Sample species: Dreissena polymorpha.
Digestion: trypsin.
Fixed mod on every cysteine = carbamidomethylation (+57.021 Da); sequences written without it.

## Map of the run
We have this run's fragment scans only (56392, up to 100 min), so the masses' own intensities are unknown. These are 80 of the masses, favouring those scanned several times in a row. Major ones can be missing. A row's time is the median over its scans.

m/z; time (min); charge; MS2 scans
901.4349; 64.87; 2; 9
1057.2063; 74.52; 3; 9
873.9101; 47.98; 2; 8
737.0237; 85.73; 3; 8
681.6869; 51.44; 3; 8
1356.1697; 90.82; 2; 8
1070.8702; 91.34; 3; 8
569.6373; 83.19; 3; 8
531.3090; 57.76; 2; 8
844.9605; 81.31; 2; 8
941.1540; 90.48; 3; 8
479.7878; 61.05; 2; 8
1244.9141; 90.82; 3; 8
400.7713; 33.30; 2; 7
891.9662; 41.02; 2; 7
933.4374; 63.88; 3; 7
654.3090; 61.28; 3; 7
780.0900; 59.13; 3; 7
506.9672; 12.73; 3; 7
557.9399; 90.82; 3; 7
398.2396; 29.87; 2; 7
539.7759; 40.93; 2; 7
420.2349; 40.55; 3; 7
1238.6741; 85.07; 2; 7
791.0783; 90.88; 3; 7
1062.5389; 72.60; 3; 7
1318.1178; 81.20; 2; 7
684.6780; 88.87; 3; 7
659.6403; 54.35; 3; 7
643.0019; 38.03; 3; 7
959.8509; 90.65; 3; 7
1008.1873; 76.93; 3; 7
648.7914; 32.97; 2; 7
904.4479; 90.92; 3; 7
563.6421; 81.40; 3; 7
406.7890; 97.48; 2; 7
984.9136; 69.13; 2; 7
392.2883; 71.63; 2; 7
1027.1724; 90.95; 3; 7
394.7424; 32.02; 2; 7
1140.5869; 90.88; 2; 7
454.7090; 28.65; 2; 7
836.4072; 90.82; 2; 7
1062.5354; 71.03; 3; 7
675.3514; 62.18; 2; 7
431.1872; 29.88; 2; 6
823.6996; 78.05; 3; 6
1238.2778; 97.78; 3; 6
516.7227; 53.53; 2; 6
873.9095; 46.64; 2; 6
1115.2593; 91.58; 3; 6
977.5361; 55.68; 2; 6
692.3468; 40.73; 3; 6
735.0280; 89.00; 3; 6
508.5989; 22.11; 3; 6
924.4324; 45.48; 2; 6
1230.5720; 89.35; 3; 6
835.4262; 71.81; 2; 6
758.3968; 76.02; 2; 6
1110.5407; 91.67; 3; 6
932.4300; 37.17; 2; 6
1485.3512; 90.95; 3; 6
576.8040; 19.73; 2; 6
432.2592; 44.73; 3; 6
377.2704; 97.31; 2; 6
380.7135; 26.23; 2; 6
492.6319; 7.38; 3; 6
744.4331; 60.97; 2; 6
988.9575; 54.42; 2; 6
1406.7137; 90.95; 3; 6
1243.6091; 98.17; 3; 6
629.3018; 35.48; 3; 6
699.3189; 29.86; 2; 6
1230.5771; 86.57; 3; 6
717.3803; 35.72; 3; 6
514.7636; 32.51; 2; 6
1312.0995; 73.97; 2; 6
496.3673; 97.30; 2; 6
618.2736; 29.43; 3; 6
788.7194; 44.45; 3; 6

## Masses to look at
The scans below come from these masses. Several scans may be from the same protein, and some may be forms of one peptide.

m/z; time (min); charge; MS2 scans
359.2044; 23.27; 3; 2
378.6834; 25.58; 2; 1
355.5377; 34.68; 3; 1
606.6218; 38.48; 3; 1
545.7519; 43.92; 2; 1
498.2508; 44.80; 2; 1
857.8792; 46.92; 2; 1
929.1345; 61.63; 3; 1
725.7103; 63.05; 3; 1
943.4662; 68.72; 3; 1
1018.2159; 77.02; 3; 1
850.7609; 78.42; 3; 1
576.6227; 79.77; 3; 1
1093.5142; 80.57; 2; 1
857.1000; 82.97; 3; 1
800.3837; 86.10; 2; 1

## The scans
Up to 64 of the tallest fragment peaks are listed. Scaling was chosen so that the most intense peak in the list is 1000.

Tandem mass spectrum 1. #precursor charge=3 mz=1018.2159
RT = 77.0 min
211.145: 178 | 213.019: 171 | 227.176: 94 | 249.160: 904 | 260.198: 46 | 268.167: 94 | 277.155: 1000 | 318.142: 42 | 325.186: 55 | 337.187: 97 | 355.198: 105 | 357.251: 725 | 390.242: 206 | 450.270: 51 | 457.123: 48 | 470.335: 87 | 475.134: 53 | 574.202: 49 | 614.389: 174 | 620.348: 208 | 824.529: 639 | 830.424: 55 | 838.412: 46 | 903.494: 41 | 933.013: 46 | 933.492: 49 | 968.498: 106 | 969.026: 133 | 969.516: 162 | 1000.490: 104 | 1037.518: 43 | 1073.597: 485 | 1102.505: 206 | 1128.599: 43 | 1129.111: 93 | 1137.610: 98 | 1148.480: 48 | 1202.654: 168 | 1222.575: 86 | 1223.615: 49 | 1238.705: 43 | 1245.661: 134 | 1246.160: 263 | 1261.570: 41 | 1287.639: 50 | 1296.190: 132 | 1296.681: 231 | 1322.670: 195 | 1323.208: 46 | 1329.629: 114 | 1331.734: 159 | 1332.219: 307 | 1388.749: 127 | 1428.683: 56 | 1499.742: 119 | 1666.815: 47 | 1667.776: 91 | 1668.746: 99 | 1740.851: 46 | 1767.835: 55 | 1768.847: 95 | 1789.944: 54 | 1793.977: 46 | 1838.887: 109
Putative peptide: YLIATSEQPIAAFHRDEWVPIGSLPIK isolated at M+1
Est. probability: 60%
Runners-up: YLIATSEQ[+0.9840]PIAAFHRDEWVPIGSLPIK (40%)
Annotated peaks, taking the likeliest candidate: 211.145 -> int(PI); 227.176 -> int(LI); 249.160 -> a2+; 260.198 -> y2+; 268.167 -> int(PIG); 277.155 -> b2+; 355.198 -> int(PIGS); 357.251 -> y3+; 390.242 -> b3+; 470.335 -> y4+; 614.389 -> y6+; 824.529 -> y8+; 933.013 -> y16++; 1073.597 -> y19++; 1129.111 -> y20-NH3++; 1238.705 -> y11+; 1245.661 -> y22++; 1246.160 -> y22++ 13C; 1296.190 -> y23++; 1296.681 -> y23++ 13C; 1323.208 -> y24-NH3++; 1793.977 -> y15+

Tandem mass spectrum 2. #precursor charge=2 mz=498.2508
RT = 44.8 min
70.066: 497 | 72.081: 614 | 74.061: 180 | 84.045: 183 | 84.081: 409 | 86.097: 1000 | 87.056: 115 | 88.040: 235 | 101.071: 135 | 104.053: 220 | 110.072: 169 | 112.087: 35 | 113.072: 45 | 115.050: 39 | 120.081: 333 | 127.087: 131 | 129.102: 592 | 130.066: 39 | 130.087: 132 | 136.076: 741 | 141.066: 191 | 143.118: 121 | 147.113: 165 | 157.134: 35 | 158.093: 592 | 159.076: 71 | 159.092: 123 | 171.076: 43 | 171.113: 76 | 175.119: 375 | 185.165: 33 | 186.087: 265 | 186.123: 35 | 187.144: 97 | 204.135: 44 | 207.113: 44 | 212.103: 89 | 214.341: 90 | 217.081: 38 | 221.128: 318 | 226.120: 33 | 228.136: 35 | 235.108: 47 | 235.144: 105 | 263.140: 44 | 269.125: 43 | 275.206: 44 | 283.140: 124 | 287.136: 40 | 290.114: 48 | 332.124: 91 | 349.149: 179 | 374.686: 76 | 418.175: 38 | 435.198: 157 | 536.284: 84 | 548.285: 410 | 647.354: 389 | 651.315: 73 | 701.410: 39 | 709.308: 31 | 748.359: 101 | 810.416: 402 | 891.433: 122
Putative peptide: NAYVLMER
Est. probability: 99%
Annotated peaks: 72.081 -> immonium V; 84.045 -> immonium E-H2O; 86.097 -> immonium L/I; 87.056 -> a1+; 104.053 -> immonium M; 112.087 -> immonium R-NH3; 136.076 -> immonium Y; 158.093 -> a2+; 175.119 -> y1+; 186.087 -> b2+; 207.113 -> int(AY-CO); 235.108 -> int(AY); 235.144 -> int(YV-CO); 263.140 -> int(YV); 287.136 -> y2-NH3+; 332.124 -> b3-NH3+; 349.149 -> b3+; 418.175 -> y3-NH3+; 435.198 -> y3+; 548.285 -> y4+; 647.354 -> y5+; 810.416 -> y6+

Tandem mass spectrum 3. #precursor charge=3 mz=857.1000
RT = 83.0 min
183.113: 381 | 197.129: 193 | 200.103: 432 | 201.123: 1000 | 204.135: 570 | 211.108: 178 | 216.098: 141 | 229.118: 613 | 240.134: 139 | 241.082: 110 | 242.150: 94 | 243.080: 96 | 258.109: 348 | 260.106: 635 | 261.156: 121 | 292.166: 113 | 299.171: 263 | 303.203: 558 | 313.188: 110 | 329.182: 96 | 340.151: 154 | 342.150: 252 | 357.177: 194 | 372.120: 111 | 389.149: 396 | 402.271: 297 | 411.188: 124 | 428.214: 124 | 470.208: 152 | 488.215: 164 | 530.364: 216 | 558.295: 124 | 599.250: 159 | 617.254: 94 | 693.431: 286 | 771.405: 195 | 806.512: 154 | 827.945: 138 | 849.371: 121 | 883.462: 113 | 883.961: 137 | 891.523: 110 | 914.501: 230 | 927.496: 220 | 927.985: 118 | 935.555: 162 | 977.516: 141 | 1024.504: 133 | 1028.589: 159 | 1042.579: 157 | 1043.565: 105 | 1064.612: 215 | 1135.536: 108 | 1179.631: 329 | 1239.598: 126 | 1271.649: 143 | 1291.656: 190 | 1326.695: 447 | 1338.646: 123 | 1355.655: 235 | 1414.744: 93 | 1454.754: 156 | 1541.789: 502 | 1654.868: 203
Putative peptide: EVMQEVAQLSQFDEELYKVVGK
Est. probability: 99%
Annotated peaks: 200.103 -> int(AQ); 201.123 -> a2+; 204.135 -> y2+; 211.108 -> b2-H2O+; 216.098 -> int(SQ); 229.118 -> b2+; 242.150 -> int(QL); 258.109 -> int(QE); 260.106 -> int(MQ); 292.166 -> int(YK); 299.171 -> int(VAQ); 303.203 -> y3+; 313.188 -> int(AQL); 329.182 -> int(QLS); 342.150 -> b3-H2O+; 357.177 -> int(QEV); 389.149 -> int(MQE); 402.271 -> y4+; 428.214 -> int(QEVA); 470.208 -> b4-H2O+; 488.215 -> b4+; 530.364 -> y5+; 599.250 -> b5-H2O+; 617.254 -> b5+; 693.431 -> y6+; 771.405 -> y13++; 806.512 -> y7+; 827.945 -> y14++; 883.462 -> y15-NH3++; 883.961 -> y15-NH3++ 13C; 927.496 -> y16++; 935.555 -> y8+; 1064.612 -> y9+; 1179.631 -> y10+; 1326.695 -> y11+; 1454.754 -> y12+; 1541.789 -> y13+; 1654.868 -> y14+

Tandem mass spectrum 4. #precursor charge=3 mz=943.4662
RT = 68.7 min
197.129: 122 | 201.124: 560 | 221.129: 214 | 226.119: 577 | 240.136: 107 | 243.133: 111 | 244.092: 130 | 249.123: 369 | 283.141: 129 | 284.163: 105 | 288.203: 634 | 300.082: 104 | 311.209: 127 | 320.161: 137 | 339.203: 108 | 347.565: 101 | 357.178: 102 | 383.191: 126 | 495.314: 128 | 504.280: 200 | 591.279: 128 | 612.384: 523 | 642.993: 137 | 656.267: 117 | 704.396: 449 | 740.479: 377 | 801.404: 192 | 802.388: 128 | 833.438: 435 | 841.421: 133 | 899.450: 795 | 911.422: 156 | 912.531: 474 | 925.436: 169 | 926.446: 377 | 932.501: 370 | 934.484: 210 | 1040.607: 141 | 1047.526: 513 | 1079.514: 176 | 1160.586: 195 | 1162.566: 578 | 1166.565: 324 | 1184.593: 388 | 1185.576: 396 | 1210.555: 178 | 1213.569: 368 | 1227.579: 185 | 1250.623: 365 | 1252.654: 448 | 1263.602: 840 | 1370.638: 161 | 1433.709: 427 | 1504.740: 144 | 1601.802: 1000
Putative peptide: KK[+43.0058]EPVGEDDSVPAGLTDDVESITVER
Est. probability: 25%
Runners-up: K[+43.0058]KEPVGEDDSVPAGLTDDVESITVER (15%)
Annotated peaks, taking the likeliest candidate: 226.119 -> int(PAG); 339.203 -> int(PAGL); 383.191 -> int(EPVG); 504.280 -> y4+; 704.396 -> y6+; 801.404 -> y15++; 833.438 -> y7+; 926.446 -> b8+; 932.501 -> y8+; 1047.526 -> y9+; 1162.566 -> y10+; 1210.555 -> b11-NH3+; 1213.569 -> b23++; 1227.579 -> b11+; 1263.602 -> y11+; 1433.709 -> y13+; 1504.740 -> y14+; 1601.802 -> y15+

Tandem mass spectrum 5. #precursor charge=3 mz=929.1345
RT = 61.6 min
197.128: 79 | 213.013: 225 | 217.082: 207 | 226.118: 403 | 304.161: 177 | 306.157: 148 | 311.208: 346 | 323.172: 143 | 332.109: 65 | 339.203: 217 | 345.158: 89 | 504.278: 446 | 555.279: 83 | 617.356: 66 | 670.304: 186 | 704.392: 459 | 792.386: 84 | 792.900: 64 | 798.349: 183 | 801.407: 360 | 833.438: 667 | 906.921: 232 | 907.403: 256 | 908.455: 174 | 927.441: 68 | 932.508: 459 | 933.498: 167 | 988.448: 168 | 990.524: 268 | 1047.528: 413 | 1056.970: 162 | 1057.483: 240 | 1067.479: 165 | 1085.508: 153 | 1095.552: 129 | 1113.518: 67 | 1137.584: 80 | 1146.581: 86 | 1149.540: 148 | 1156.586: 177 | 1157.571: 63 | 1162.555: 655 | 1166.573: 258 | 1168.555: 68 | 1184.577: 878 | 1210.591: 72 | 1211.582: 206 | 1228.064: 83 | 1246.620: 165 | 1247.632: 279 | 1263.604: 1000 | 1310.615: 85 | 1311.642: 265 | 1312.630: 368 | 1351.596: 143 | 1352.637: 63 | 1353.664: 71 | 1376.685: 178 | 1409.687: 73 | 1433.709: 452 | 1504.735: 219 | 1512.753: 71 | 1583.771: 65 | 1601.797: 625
Putative peptide: KKEPVGEDDSVPAGLTDDVESITVER
Est. probability: 99%
Annotated peaks: 197.128 -> int(PV); 217.082 -> int(TD); 226.118 -> int(PAG); 304.161 -> y2+; 332.109 -> int(TDD); 339.203 -> int(PAGL); 504.278 -> y4+; 555.279 -> int(PAGLTD); 617.356 -> y5+; 704.392 -> y6+; 801.407 -> y15++; 833.438 -> y7+; 927.441 -> b18++; 932.508 -> y8+; 1047.528 -> y9+; 1085.508 -> b10+; 1156.586 -> a11+; 1162.555 -> y10+; 1166.573 -> b11-H2O+; 1184.577 -> b11+; 1263.604 -> y11+; 1376.685 -> y12+; 1409.687 -> b14+; 1433.709 -> y13+; 1504.735 -> y14+; 1601.797 -> y15+

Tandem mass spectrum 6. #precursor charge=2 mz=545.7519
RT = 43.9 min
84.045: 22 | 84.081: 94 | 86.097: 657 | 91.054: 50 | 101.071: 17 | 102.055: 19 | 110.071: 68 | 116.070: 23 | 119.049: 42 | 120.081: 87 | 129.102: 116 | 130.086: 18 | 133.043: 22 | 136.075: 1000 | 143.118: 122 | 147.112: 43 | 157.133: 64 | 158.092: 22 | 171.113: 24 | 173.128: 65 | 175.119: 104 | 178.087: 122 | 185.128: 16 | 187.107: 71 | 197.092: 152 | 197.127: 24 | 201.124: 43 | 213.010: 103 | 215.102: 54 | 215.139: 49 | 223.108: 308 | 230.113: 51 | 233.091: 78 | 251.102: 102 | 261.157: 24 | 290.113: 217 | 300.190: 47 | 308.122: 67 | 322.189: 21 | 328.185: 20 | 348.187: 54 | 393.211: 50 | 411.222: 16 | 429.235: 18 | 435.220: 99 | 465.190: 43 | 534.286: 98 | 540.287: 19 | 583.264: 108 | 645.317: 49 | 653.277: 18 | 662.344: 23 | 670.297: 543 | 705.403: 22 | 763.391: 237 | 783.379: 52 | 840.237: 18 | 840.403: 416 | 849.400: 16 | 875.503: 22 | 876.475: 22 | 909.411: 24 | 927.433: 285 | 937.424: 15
Putative peptide: YSGISTCFR
Est. probability: 99%
Annotated peaks: 86.097 -> immonium L/I; 120.081 -> immonium F; 133.043 -> immonium C(cam); 136.075 -> immonium Y; 143.118 -> int(GI-CO); 158.092 -> y1-NH3+; 171.113 -> int(GI); 173.128 -> int(IS-CO); 175.119 -> y1+; 201.124 -> int(IS); 223.108 -> a2+; 233.091 -> b2-H2O+; 251.102 -> b2+; 290.113 -> b3-H2O+; 308.122 -> b3+; 322.189 -> y2+; 465.190 -> y3-NH3+; 583.264 -> y4+; 653.277 -> y5-NH3+; 670.297 -> y5+; 783.379 -> y6+; 840.403 -> y7+; 909.411 -> y8-H2O+; 927.433 -> y8+

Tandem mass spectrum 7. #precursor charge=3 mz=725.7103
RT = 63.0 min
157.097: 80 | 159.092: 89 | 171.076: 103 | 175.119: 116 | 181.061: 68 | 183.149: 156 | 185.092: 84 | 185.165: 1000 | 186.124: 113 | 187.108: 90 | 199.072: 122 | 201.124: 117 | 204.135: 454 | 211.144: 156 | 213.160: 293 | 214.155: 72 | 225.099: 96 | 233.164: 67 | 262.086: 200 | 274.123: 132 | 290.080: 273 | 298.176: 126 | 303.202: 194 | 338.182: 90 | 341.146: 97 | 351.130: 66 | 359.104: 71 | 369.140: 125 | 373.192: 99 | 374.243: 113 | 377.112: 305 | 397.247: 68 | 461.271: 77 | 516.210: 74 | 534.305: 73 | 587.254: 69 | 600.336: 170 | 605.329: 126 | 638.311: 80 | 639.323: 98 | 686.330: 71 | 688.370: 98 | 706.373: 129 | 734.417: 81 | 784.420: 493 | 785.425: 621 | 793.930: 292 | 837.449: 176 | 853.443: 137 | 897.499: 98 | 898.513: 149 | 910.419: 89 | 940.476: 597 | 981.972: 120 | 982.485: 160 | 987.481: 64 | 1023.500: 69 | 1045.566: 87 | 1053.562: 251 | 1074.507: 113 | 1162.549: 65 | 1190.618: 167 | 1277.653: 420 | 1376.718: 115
Putative peptide: VLCESPLVSHISFTGSSAVGK
Est. probability: 99%
Annotated peaks: 157.097 -> int(VG); 183.149 -> int(PL-CO); 185.092 -> int(SP); 185.165 -> a2+; 186.124 -> y2-H2O+; 187.108 -> y2-NH3+; 201.124 -> int(IS); 204.135 -> y2+; 211.144 -> int(PL); 213.160 -> b2+; 225.099 -> int(SH); 262.086 -> int(CE-CO); 274.123 -> int(LC); 290.080 -> int(CE); 298.176 -> int(SPL); 303.202 -> y3+; 338.182 -> int(SHI); 359.104 -> int(CES-H2O); 373.192 -> b3+; 374.243 -> y4+; 377.112 -> int(CES); 397.247 -> int(SPLV); 461.271 -> y5+; 534.305 -> int(PLVSH); 605.329 -> y7+; 639.323 -> y13++; 686.330 -> b6+; 688.370 -> y8-H2O+; 706.373 -> y8+; 785.425 -> y16-NH3++; 793.930 -> y16++; 837.449 -> y17++; 853.443 -> y9+; 940.476 -> y10+; 981.972 -> y19++; 1053.562 -> y11+; 1190.618 -> y12+; 1277.653 -> y13+; 1376.718 -> y14+

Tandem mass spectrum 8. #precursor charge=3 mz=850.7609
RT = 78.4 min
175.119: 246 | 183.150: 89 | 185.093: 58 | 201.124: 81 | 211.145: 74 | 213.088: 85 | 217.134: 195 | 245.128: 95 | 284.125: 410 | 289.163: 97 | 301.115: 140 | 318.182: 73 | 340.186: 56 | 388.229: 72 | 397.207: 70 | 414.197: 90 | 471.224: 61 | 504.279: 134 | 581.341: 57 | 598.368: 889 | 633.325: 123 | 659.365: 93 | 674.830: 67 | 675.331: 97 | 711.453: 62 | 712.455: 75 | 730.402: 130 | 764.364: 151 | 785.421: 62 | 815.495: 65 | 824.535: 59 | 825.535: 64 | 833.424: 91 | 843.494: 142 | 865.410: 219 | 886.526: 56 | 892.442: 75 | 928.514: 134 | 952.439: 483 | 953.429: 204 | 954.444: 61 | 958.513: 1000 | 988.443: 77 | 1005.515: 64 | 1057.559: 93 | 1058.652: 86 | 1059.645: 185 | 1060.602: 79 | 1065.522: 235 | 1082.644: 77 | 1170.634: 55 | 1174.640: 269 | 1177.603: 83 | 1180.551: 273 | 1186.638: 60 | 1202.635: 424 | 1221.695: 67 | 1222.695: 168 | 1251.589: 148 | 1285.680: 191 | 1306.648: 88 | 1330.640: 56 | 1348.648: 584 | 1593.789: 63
Putative peptide: VRQFQALDPFPADLSTMESLER
Est. probability: 99%
Annotated peaks: 175.119 -> y1+; 185.093 -> int(DP-CO); 201.124 -> int(LS); 213.088 -> int(DP); 217.134 -> int(PF-CO); 245.128 -> int(PF); 284.125 -> int(PAD); 397.207 -> int(ALDP); 504.279 -> y4+; 633.325 -> y5+; 659.365 -> b5+; 674.830 -> y12++; 675.331 -> y12++ 13C; 730.402 -> b6+; 764.364 -> y6+; 815.495 -> a7+; 843.494 -> b7+; 865.410 -> y7+; 952.439 -> y8+; 958.513 -> b8+; 1065.522 -> y9+; 1174.640 -> a10+; 1180.551 -> y10+; 1202.635 -> b10+; 1251.589 -> y11+; 1330.640 -> y12-H2O+; 1348.648 -> y12+
Likely also present: AVFVDLEPTVIDEVR, 2+, precursor 851.46. Ions: 318.182 -> b3+; 928.514 -> y8+; 1057.559 -> y9+; 1170.634 -> y10+

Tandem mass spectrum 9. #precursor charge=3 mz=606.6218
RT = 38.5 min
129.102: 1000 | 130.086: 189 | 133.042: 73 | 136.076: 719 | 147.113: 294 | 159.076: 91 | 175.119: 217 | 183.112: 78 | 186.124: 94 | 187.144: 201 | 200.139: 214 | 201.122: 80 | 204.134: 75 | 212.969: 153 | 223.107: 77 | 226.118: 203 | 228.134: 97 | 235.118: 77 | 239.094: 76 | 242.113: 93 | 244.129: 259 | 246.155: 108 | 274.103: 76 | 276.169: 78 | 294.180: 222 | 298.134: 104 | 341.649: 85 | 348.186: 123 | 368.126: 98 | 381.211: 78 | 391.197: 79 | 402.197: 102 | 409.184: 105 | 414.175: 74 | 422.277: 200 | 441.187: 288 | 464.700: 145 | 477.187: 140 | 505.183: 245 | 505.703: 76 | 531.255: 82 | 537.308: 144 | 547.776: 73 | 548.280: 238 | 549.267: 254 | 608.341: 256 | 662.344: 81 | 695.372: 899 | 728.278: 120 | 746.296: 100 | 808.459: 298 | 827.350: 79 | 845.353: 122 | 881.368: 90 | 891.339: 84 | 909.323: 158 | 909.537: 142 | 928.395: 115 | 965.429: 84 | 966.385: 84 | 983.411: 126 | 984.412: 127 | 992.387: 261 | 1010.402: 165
Putative peptide: M[+15.9949]GYHPGSYTLSADKFK
Est. probability: 99%
Annotated peaks: 129.102 -> y1-H2O+; 130.086 -> y1-NH3+; 136.076 -> immonium Y; 147.113 -> y1+; 159.076 -> int(SA); 183.112 -> int(LS-H2O); 201.122 -> int(LS); 235.118 -> int(HP); 242.113 -> int(PGS); 244.129 -> int(DK); 274.103 -> int(SAD); 276.169 -> y2-H2O+; 294.180 -> y2+; 348.186 -> y6++; 368.126 -> b3+; 391.197 -> int(DKF); 402.197 -> int(SADK); 422.277 -> y3+; 441.187 -> b4-CH4SO+; 477.187 -> a4+; 505.183 -> b4+; 505.703 -> b9++; 537.308 -> y4+; 608.341 -> y5+; 695.372 -> y6+; 728.278 -> b7-H2O+; 746.296 -> b7+; 808.459 -> y7+; 845.353 -> b8-CH4SO+; 891.339 -> b8-H2O+; 992.387 -> b9-H2O+; 1010.402 -> b9+

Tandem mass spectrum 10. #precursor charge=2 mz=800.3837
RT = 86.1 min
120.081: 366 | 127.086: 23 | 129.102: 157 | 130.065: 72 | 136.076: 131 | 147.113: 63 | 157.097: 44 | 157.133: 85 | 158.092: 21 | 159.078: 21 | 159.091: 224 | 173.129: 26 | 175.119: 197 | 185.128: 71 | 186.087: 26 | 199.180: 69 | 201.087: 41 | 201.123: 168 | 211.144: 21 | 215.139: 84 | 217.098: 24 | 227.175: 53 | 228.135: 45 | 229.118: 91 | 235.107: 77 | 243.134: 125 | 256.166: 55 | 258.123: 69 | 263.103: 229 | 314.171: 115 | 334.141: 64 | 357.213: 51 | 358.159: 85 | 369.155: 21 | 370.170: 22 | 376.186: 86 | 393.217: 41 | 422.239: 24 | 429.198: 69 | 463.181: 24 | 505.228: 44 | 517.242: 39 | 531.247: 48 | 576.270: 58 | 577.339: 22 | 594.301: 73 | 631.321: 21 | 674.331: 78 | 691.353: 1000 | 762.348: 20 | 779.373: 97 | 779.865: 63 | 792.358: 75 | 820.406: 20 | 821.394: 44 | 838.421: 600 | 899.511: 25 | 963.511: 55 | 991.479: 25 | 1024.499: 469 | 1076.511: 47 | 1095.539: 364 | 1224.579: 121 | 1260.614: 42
Putative peptide: FDLEAWFPGSGAFR
Est. probability: 99%
Annotated peaks: 120.081 -> immonium F; 158.092 -> y1-NH3+; 159.091 -> immonium W; 175.119 -> y1+; 201.087 -> int(EA); 201.123 -> int(DL-CO); 215.139 -> int(LE-CO); 229.118 -> int(DL); 235.107 -> a2+; 243.134 -> int(LE); 258.123 -> int(AW); 263.103 -> b2+; 314.171 -> int(LEA); 358.159 -> int(DLE); 370.170 -> int(PGSGA); 376.186 -> b3+; 429.198 -> int(DLEA); 505.228 -> b4+; 517.242 -> int(PGSGAF); 576.270 -> b5+; 594.301 -> y6+; 674.331 -> y7-NH3+; 691.353 -> y7+; 762.348 -> b6+; 820.406 -> y8-H2O+; 821.394 -> y8-NH3+; 838.421 -> y8+; 1024.499 -> y9+; 1095.539 -> y10+; 1224.579 -> y11+

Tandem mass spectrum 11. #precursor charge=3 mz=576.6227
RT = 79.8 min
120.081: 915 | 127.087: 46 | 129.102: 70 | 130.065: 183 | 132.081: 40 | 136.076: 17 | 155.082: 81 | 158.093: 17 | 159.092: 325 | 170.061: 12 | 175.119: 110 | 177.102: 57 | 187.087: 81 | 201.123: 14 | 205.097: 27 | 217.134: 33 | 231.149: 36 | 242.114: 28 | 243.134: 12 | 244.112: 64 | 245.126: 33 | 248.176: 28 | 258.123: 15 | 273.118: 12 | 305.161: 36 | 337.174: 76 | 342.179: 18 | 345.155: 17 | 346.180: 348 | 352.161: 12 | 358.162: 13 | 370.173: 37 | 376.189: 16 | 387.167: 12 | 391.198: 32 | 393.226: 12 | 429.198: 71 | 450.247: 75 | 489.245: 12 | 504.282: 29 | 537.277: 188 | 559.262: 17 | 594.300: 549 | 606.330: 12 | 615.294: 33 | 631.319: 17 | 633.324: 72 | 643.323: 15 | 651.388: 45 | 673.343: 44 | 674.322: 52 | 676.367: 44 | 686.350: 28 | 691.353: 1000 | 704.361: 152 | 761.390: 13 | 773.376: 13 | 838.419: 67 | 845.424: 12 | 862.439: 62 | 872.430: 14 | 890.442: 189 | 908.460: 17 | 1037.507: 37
Against scan 10, this peptide measures about 128.09 Da heavier. Recurring here: that scan's y1+, y6+, y7+ and y8+. Moved by the same mass: scan 10's b2+ to 391.198 (b3+ here), b3+ to 504.282 (b4+ here), b4+ to 633.324 (b5+ here), b5+ to 704.361 (b6+ here), b6+ to 890.442 (b7+ here).
Putative peptide: KFDLEAWFPGSGAFR
Est. probability: 99%
Annotated peaks: 120.081 -> immonium F; 127.087 -> int(PG-CO); 155.082 -> int(PG); 158.093 -> y1-NH3+; 159.092 -> immonium W; 175.119 -> y1+; 217.134 -> int(FP-CO); 242.114 -> int(PGS); 243.134 -> int(LE); 245.126 -> int(FP); 248.176 -> a2+; 258.123 -> int(AW); 273.118 -> int(GSGA); 305.161 -> y2-NH3+; 337.174 -> y7-H2O++; 346.180 -> y7++; 358.162 -> int(DLE); 370.173 -> int(PGSGA); 376.189 -> int(FDL); 387.167 -> int(EAW); 391.198 -> b3+; 393.226 -> y3+; 429.198 -> int(DLEA); 450.247 -> y4+; 504.282 -> b4+; 537.277 -> y5+; 594.300 -> y6+; 633.324 -> b5+; 673.343 -> y7-H2O+; 674.322 -> y7-NH3+; 676.367 -> a6+; 686.350 -> b6-H2O+; 691.353 -> y7+; 704.361 -> b6+; 838.419 -> y8+; 872.430 -> b7-H2O+; 890.442 -> b7+; 1037.507 -> b8+

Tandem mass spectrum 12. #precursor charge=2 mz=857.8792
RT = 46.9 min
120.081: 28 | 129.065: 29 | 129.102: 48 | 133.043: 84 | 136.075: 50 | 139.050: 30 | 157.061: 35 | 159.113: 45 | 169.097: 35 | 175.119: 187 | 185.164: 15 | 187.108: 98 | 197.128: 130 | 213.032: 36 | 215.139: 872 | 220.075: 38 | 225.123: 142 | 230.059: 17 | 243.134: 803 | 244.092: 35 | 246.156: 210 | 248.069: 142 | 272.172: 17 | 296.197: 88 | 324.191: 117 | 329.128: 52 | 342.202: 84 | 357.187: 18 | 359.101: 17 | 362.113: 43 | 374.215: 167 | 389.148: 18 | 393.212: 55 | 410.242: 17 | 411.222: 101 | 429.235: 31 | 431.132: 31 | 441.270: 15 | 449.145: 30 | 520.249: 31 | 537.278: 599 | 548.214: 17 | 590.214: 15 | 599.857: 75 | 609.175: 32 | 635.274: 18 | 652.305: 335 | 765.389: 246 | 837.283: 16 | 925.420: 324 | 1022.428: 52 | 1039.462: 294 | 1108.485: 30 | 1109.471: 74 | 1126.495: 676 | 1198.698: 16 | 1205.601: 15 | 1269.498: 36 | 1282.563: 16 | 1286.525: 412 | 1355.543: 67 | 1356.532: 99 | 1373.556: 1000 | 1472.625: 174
Putative peptide: ELVSCSNCLDYQAR
Est. probability: 99%
Annotated peaks: 133.043 -> immonium C(cam); 136.075 -> immonium Y; 159.113 -> int(VS-CO); 169.097 -> int(VS-H2O); 175.119 -> y1+; 187.108 -> int(VS); 215.139 -> a2+; 220.075 -> int(SC-CO); 225.123 -> b2-H2O+; 230.059 -> int(SC-H2O); 243.134 -> b2+; 246.156 -> y2+; 248.069 -> int(SC); 324.191 -> b3-H2O+; 342.202 -> b3+; 357.187 -> y3-NH3+; 362.113 -> int(CSN); 374.215 -> y3+; 389.148 -> int(CLD); 411.222 -> b4-H2O+; 429.235 -> b4+; 449.145 -> int(SCSN); 520.249 -> y4-NH3+; 537.278 -> y4+; 635.274 -> y5-NH3+; 652.305 -> y5+; 765.389 -> y6+; 925.420 -> y7+; 1022.428 -> y8-NH3+; 1039.462 -> y8+; 1108.485 -> y9-H2O+; 1109.471 -> y9-NH3+; 1126.495 -> y9+; 1269.498 -> y10-NH3+; 1286.525 -> y10+; 1355.543 -> y11-H2O+; 1356.532 -> y11-NH3+; 1373.556 -> y11+; 1472.625 -> y12+

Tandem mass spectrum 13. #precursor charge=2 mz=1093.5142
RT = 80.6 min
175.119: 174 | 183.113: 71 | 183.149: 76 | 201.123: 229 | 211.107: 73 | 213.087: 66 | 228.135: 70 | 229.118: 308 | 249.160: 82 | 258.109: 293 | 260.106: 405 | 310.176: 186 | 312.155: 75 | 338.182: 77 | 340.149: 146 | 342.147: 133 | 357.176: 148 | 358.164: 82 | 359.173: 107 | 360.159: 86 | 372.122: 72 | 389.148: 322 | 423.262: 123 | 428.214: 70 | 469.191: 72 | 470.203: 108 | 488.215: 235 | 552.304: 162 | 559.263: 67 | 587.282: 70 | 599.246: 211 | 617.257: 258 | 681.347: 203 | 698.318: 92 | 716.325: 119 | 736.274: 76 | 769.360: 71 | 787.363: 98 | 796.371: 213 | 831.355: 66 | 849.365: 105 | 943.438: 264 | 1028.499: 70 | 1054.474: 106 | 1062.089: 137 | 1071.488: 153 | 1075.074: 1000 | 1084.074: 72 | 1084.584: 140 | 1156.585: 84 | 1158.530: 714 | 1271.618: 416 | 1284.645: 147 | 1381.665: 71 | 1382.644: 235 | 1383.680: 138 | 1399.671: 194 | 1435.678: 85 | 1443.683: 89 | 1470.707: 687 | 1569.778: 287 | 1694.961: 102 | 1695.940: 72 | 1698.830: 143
Against scan 3, this peptide measures about 383.26 Da lighter. Recurring here: that scan's b2+, b4+ and b5+. Moved by the same mass: scan 3's y8+ to 552.304 (y4+ here), y9+ to 681.347 (y5+ here), y10+ to 796.371 (y6+ here), y11+ to 943.438 (y7+ here), y12+ to 1071.488 (y8+ here).
Putative peptide: EVMQEVAQLSQFDEELYK
Est. probability: 90%
Annotated peaks: 201.123 -> a2+; 211.107 -> b2-H2O+; 229.118 -> b2+; 258.109 -> int(QE); 260.106 -> int(MQ); 310.176 -> y2+; 342.147 -> b3-H2O+; 357.176 -> int(QEV); 359.173 -> int(VMQ); 360.159 -> b3+; 389.148 -> int(MQE); 423.262 -> y3+; 428.214 -> int(QEVA); 470.203 -> b4-H2O+; 488.215 -> b4+; 552.304 -> y4+; 599.246 -> b5-H2O+; 617.257 -> b5+; 681.347 -> y5+; 698.318 -> b6-H2O+; 716.325 -> b6+; 769.360 -> b7-H2O+; 787.363 -> b7+; 796.371 -> y6+; 943.438 -> y7+; 1028.499 -> b9+; 1054.474 -> y8-NH3+; 1071.488 -> y8+; 1158.530 -> y9+; 1271.618 -> y10+; 1381.665 -> y11-H2O+; 1382.644 -> y11-NH3+; 1399.671 -> y11+; 1470.707 -> y12+; 1569.778 -> y13+; 1698.830 -> y14+

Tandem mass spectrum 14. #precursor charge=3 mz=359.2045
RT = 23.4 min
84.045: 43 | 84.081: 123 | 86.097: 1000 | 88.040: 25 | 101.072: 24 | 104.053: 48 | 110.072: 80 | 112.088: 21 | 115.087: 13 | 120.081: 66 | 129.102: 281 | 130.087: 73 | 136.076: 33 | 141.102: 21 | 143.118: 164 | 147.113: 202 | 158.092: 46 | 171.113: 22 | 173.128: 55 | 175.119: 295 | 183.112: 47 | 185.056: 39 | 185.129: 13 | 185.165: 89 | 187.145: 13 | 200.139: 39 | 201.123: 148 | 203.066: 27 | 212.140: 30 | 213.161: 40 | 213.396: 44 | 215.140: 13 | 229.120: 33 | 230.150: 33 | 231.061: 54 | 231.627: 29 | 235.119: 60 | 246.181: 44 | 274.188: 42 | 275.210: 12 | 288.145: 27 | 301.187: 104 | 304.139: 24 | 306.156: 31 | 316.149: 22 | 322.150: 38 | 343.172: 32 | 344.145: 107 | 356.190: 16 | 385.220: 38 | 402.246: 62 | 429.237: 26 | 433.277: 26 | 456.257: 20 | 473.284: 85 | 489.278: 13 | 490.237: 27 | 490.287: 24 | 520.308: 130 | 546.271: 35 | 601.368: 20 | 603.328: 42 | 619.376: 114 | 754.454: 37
Putative peptide: SPHPALAQVR
Est. probability: 90%
Annotated peaks: 84.045 -> immonium Q-NH3; 86.097 -> immonium L/I; 101.072 -> immonium Q; 110.072 -> immonium H; 112.088 -> immonium R-NH3; 158.092 -> y1-NH3+; 175.119 -> y1+; 185.129 -> int(AL); 235.119 -> int(PH); 274.188 -> y2+; 304.139 -> b3-H2O+; 306.156 -> int(HPA); 322.150 -> b3+; 385.220 -> y3-NH3+; 402.246 -> y3+; 456.257 -> y4-NH3+; 473.284 -> y4+; 490.237 -> b5+; 603.328 -> b6+; 754.454 -> y7+
Likely also present: IDDIVSGTKK, 3+, precursor 359.20. Ions: 147.113 -> y1+; 229.120 -> b2+; 275.210 -> y2+; 344.145 -> b3+; 433.277 -> y4+; 520.308 -> y5+; 619.376 -> y6+

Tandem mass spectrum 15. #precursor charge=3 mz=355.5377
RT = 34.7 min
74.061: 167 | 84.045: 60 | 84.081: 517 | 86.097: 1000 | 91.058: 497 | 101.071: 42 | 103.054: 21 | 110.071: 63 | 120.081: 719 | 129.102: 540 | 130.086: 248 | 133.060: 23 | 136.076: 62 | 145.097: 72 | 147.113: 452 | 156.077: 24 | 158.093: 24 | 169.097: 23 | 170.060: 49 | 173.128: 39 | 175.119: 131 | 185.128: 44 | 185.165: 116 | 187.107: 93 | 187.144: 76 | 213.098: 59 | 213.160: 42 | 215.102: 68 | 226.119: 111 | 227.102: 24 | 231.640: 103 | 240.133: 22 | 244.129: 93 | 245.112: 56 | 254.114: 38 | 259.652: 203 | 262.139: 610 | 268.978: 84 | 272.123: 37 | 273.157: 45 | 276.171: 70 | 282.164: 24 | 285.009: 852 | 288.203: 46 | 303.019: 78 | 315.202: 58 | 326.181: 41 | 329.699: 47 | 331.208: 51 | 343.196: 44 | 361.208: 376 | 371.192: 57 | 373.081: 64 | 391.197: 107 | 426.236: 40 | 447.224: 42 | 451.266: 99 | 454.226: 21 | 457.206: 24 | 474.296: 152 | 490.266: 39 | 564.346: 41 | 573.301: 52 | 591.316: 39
Putative peptide: FKDVTLVDK
Est. probability: 99%
Annotated peaks: 74.061 -> y1++; 84.081 -> immonium K-NH3; 86.097 -> immonium L/I; 120.081 -> immonium F; 129.102 -> y1-H2O+; 130.086 -> y1-NH3+; 147.113 -> y1+; 185.165 -> int(LV-CO); 187.107 -> int(DV-CO); 213.160 -> int(LV); 215.102 -> int(DV); 244.129 -> y2-H2O+; 245.112 -> y2-NH3+; 262.139 -> y2+; 276.171 -> b2+; 343.196 -> y3-H2O+; 361.208 -> y3+; 391.197 -> b3+; 474.296 -> y4+; 490.266 -> b4+; 573.301 -> b5-H2O+; 591.316 -> b5+

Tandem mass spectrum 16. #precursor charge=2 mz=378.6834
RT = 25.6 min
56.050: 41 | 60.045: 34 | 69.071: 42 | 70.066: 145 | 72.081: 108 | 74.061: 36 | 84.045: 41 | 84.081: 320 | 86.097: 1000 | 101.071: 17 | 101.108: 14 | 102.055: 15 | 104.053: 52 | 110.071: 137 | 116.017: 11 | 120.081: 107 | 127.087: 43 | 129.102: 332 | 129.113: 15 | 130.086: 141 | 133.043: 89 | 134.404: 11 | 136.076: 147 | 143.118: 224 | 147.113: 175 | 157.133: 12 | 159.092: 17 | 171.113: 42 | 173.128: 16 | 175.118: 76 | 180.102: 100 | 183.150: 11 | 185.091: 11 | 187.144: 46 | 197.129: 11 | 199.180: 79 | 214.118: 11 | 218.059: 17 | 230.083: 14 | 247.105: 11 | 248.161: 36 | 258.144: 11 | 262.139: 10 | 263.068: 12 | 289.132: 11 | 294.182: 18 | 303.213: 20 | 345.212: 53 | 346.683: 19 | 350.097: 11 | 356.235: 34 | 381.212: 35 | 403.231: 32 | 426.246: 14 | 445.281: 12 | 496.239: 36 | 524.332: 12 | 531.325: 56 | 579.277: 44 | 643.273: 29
Putative peptide: no peptide assigned

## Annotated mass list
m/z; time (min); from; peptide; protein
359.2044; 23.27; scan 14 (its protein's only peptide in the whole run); SPHPALAQVR; C2H2-type domain-containing protein (A0A9D3YFT8) (rests on one peptide)
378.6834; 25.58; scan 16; not assigned; -
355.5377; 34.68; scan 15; FKDVTLVDK; serine--tRNA ligase (A0A9D4MSH3)
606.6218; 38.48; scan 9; M[+15.9949]GYHPGSYTLSADKFK; Uncharacterized protein (A0A9D4BI99)
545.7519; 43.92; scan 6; YSGISTCFR; serine--tRNA ligase (A0A9D4MSH3)
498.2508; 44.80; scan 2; NAYVLMER; Glutathione synthetase (A0A9D4JHE7)
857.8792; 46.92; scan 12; ELVSCSNCLDYQAR; serine--tRNA ligase (A0A9D4MSH3)
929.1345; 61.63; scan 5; KKEPVGEDDSVPAGLTDDVESITVER; serine--tRNA ligase (A0A9D4MSH3)
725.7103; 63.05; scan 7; VLCESPLVSHISFTGSSAVGK; Succinate-semialdehyde dehydrogenase, mitochondrial (A0A9D4QLL3)
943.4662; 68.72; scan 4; KK[+43.0058]EPVGEDDSVPAGLTDDVESITVER (only a guess); serine--tRNA ligase (A0A9D4MSH3), if the peptide is right
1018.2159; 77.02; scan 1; YLIATSEQPIAAFHRDEWVPIGSLPIK isolated at M+1 (uncertain); serine--tRNA ligase (A0A9D4MSH3)
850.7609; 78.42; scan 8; VRQFQALDPFPADLSTMESLER; Uncharacterized protein (A0A9D4BI99)
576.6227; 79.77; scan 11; KFDLEAWFPGSGAFR; serine--tRNA ligase (A0A9D4MSH3)
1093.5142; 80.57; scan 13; EVMQEVAQLSQFDEELYK; serine--tRNA ligase (A0A9D4MSH3)
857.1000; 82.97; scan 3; EVMQEVAQLSQFDEELYKVVGK; serine--tRNA ligase (A0A9D4MSH3)
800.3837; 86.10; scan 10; FDLEAWFPGSGAFR; serine--tRNA ligase (A0A9D4MSH3)

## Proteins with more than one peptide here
- Scans 1, 3, 5, 6, 10, 11, 12, 13 and 15: 9 peptides of serine--tRNA ligase (DPMN_004336, A0A9D4MSH3). These scans cover residues 27-35, 70-95, 232-253, 267-302 and 376-404 of its 515 residues. Scan 4 may belong here too.
- Scans 8 and 9: 2 peptides of Uncharacterized protein (DPMN_084086, A0A9D4BI99). These scans cover residues 70-85 and 130-151 of its 233 residues.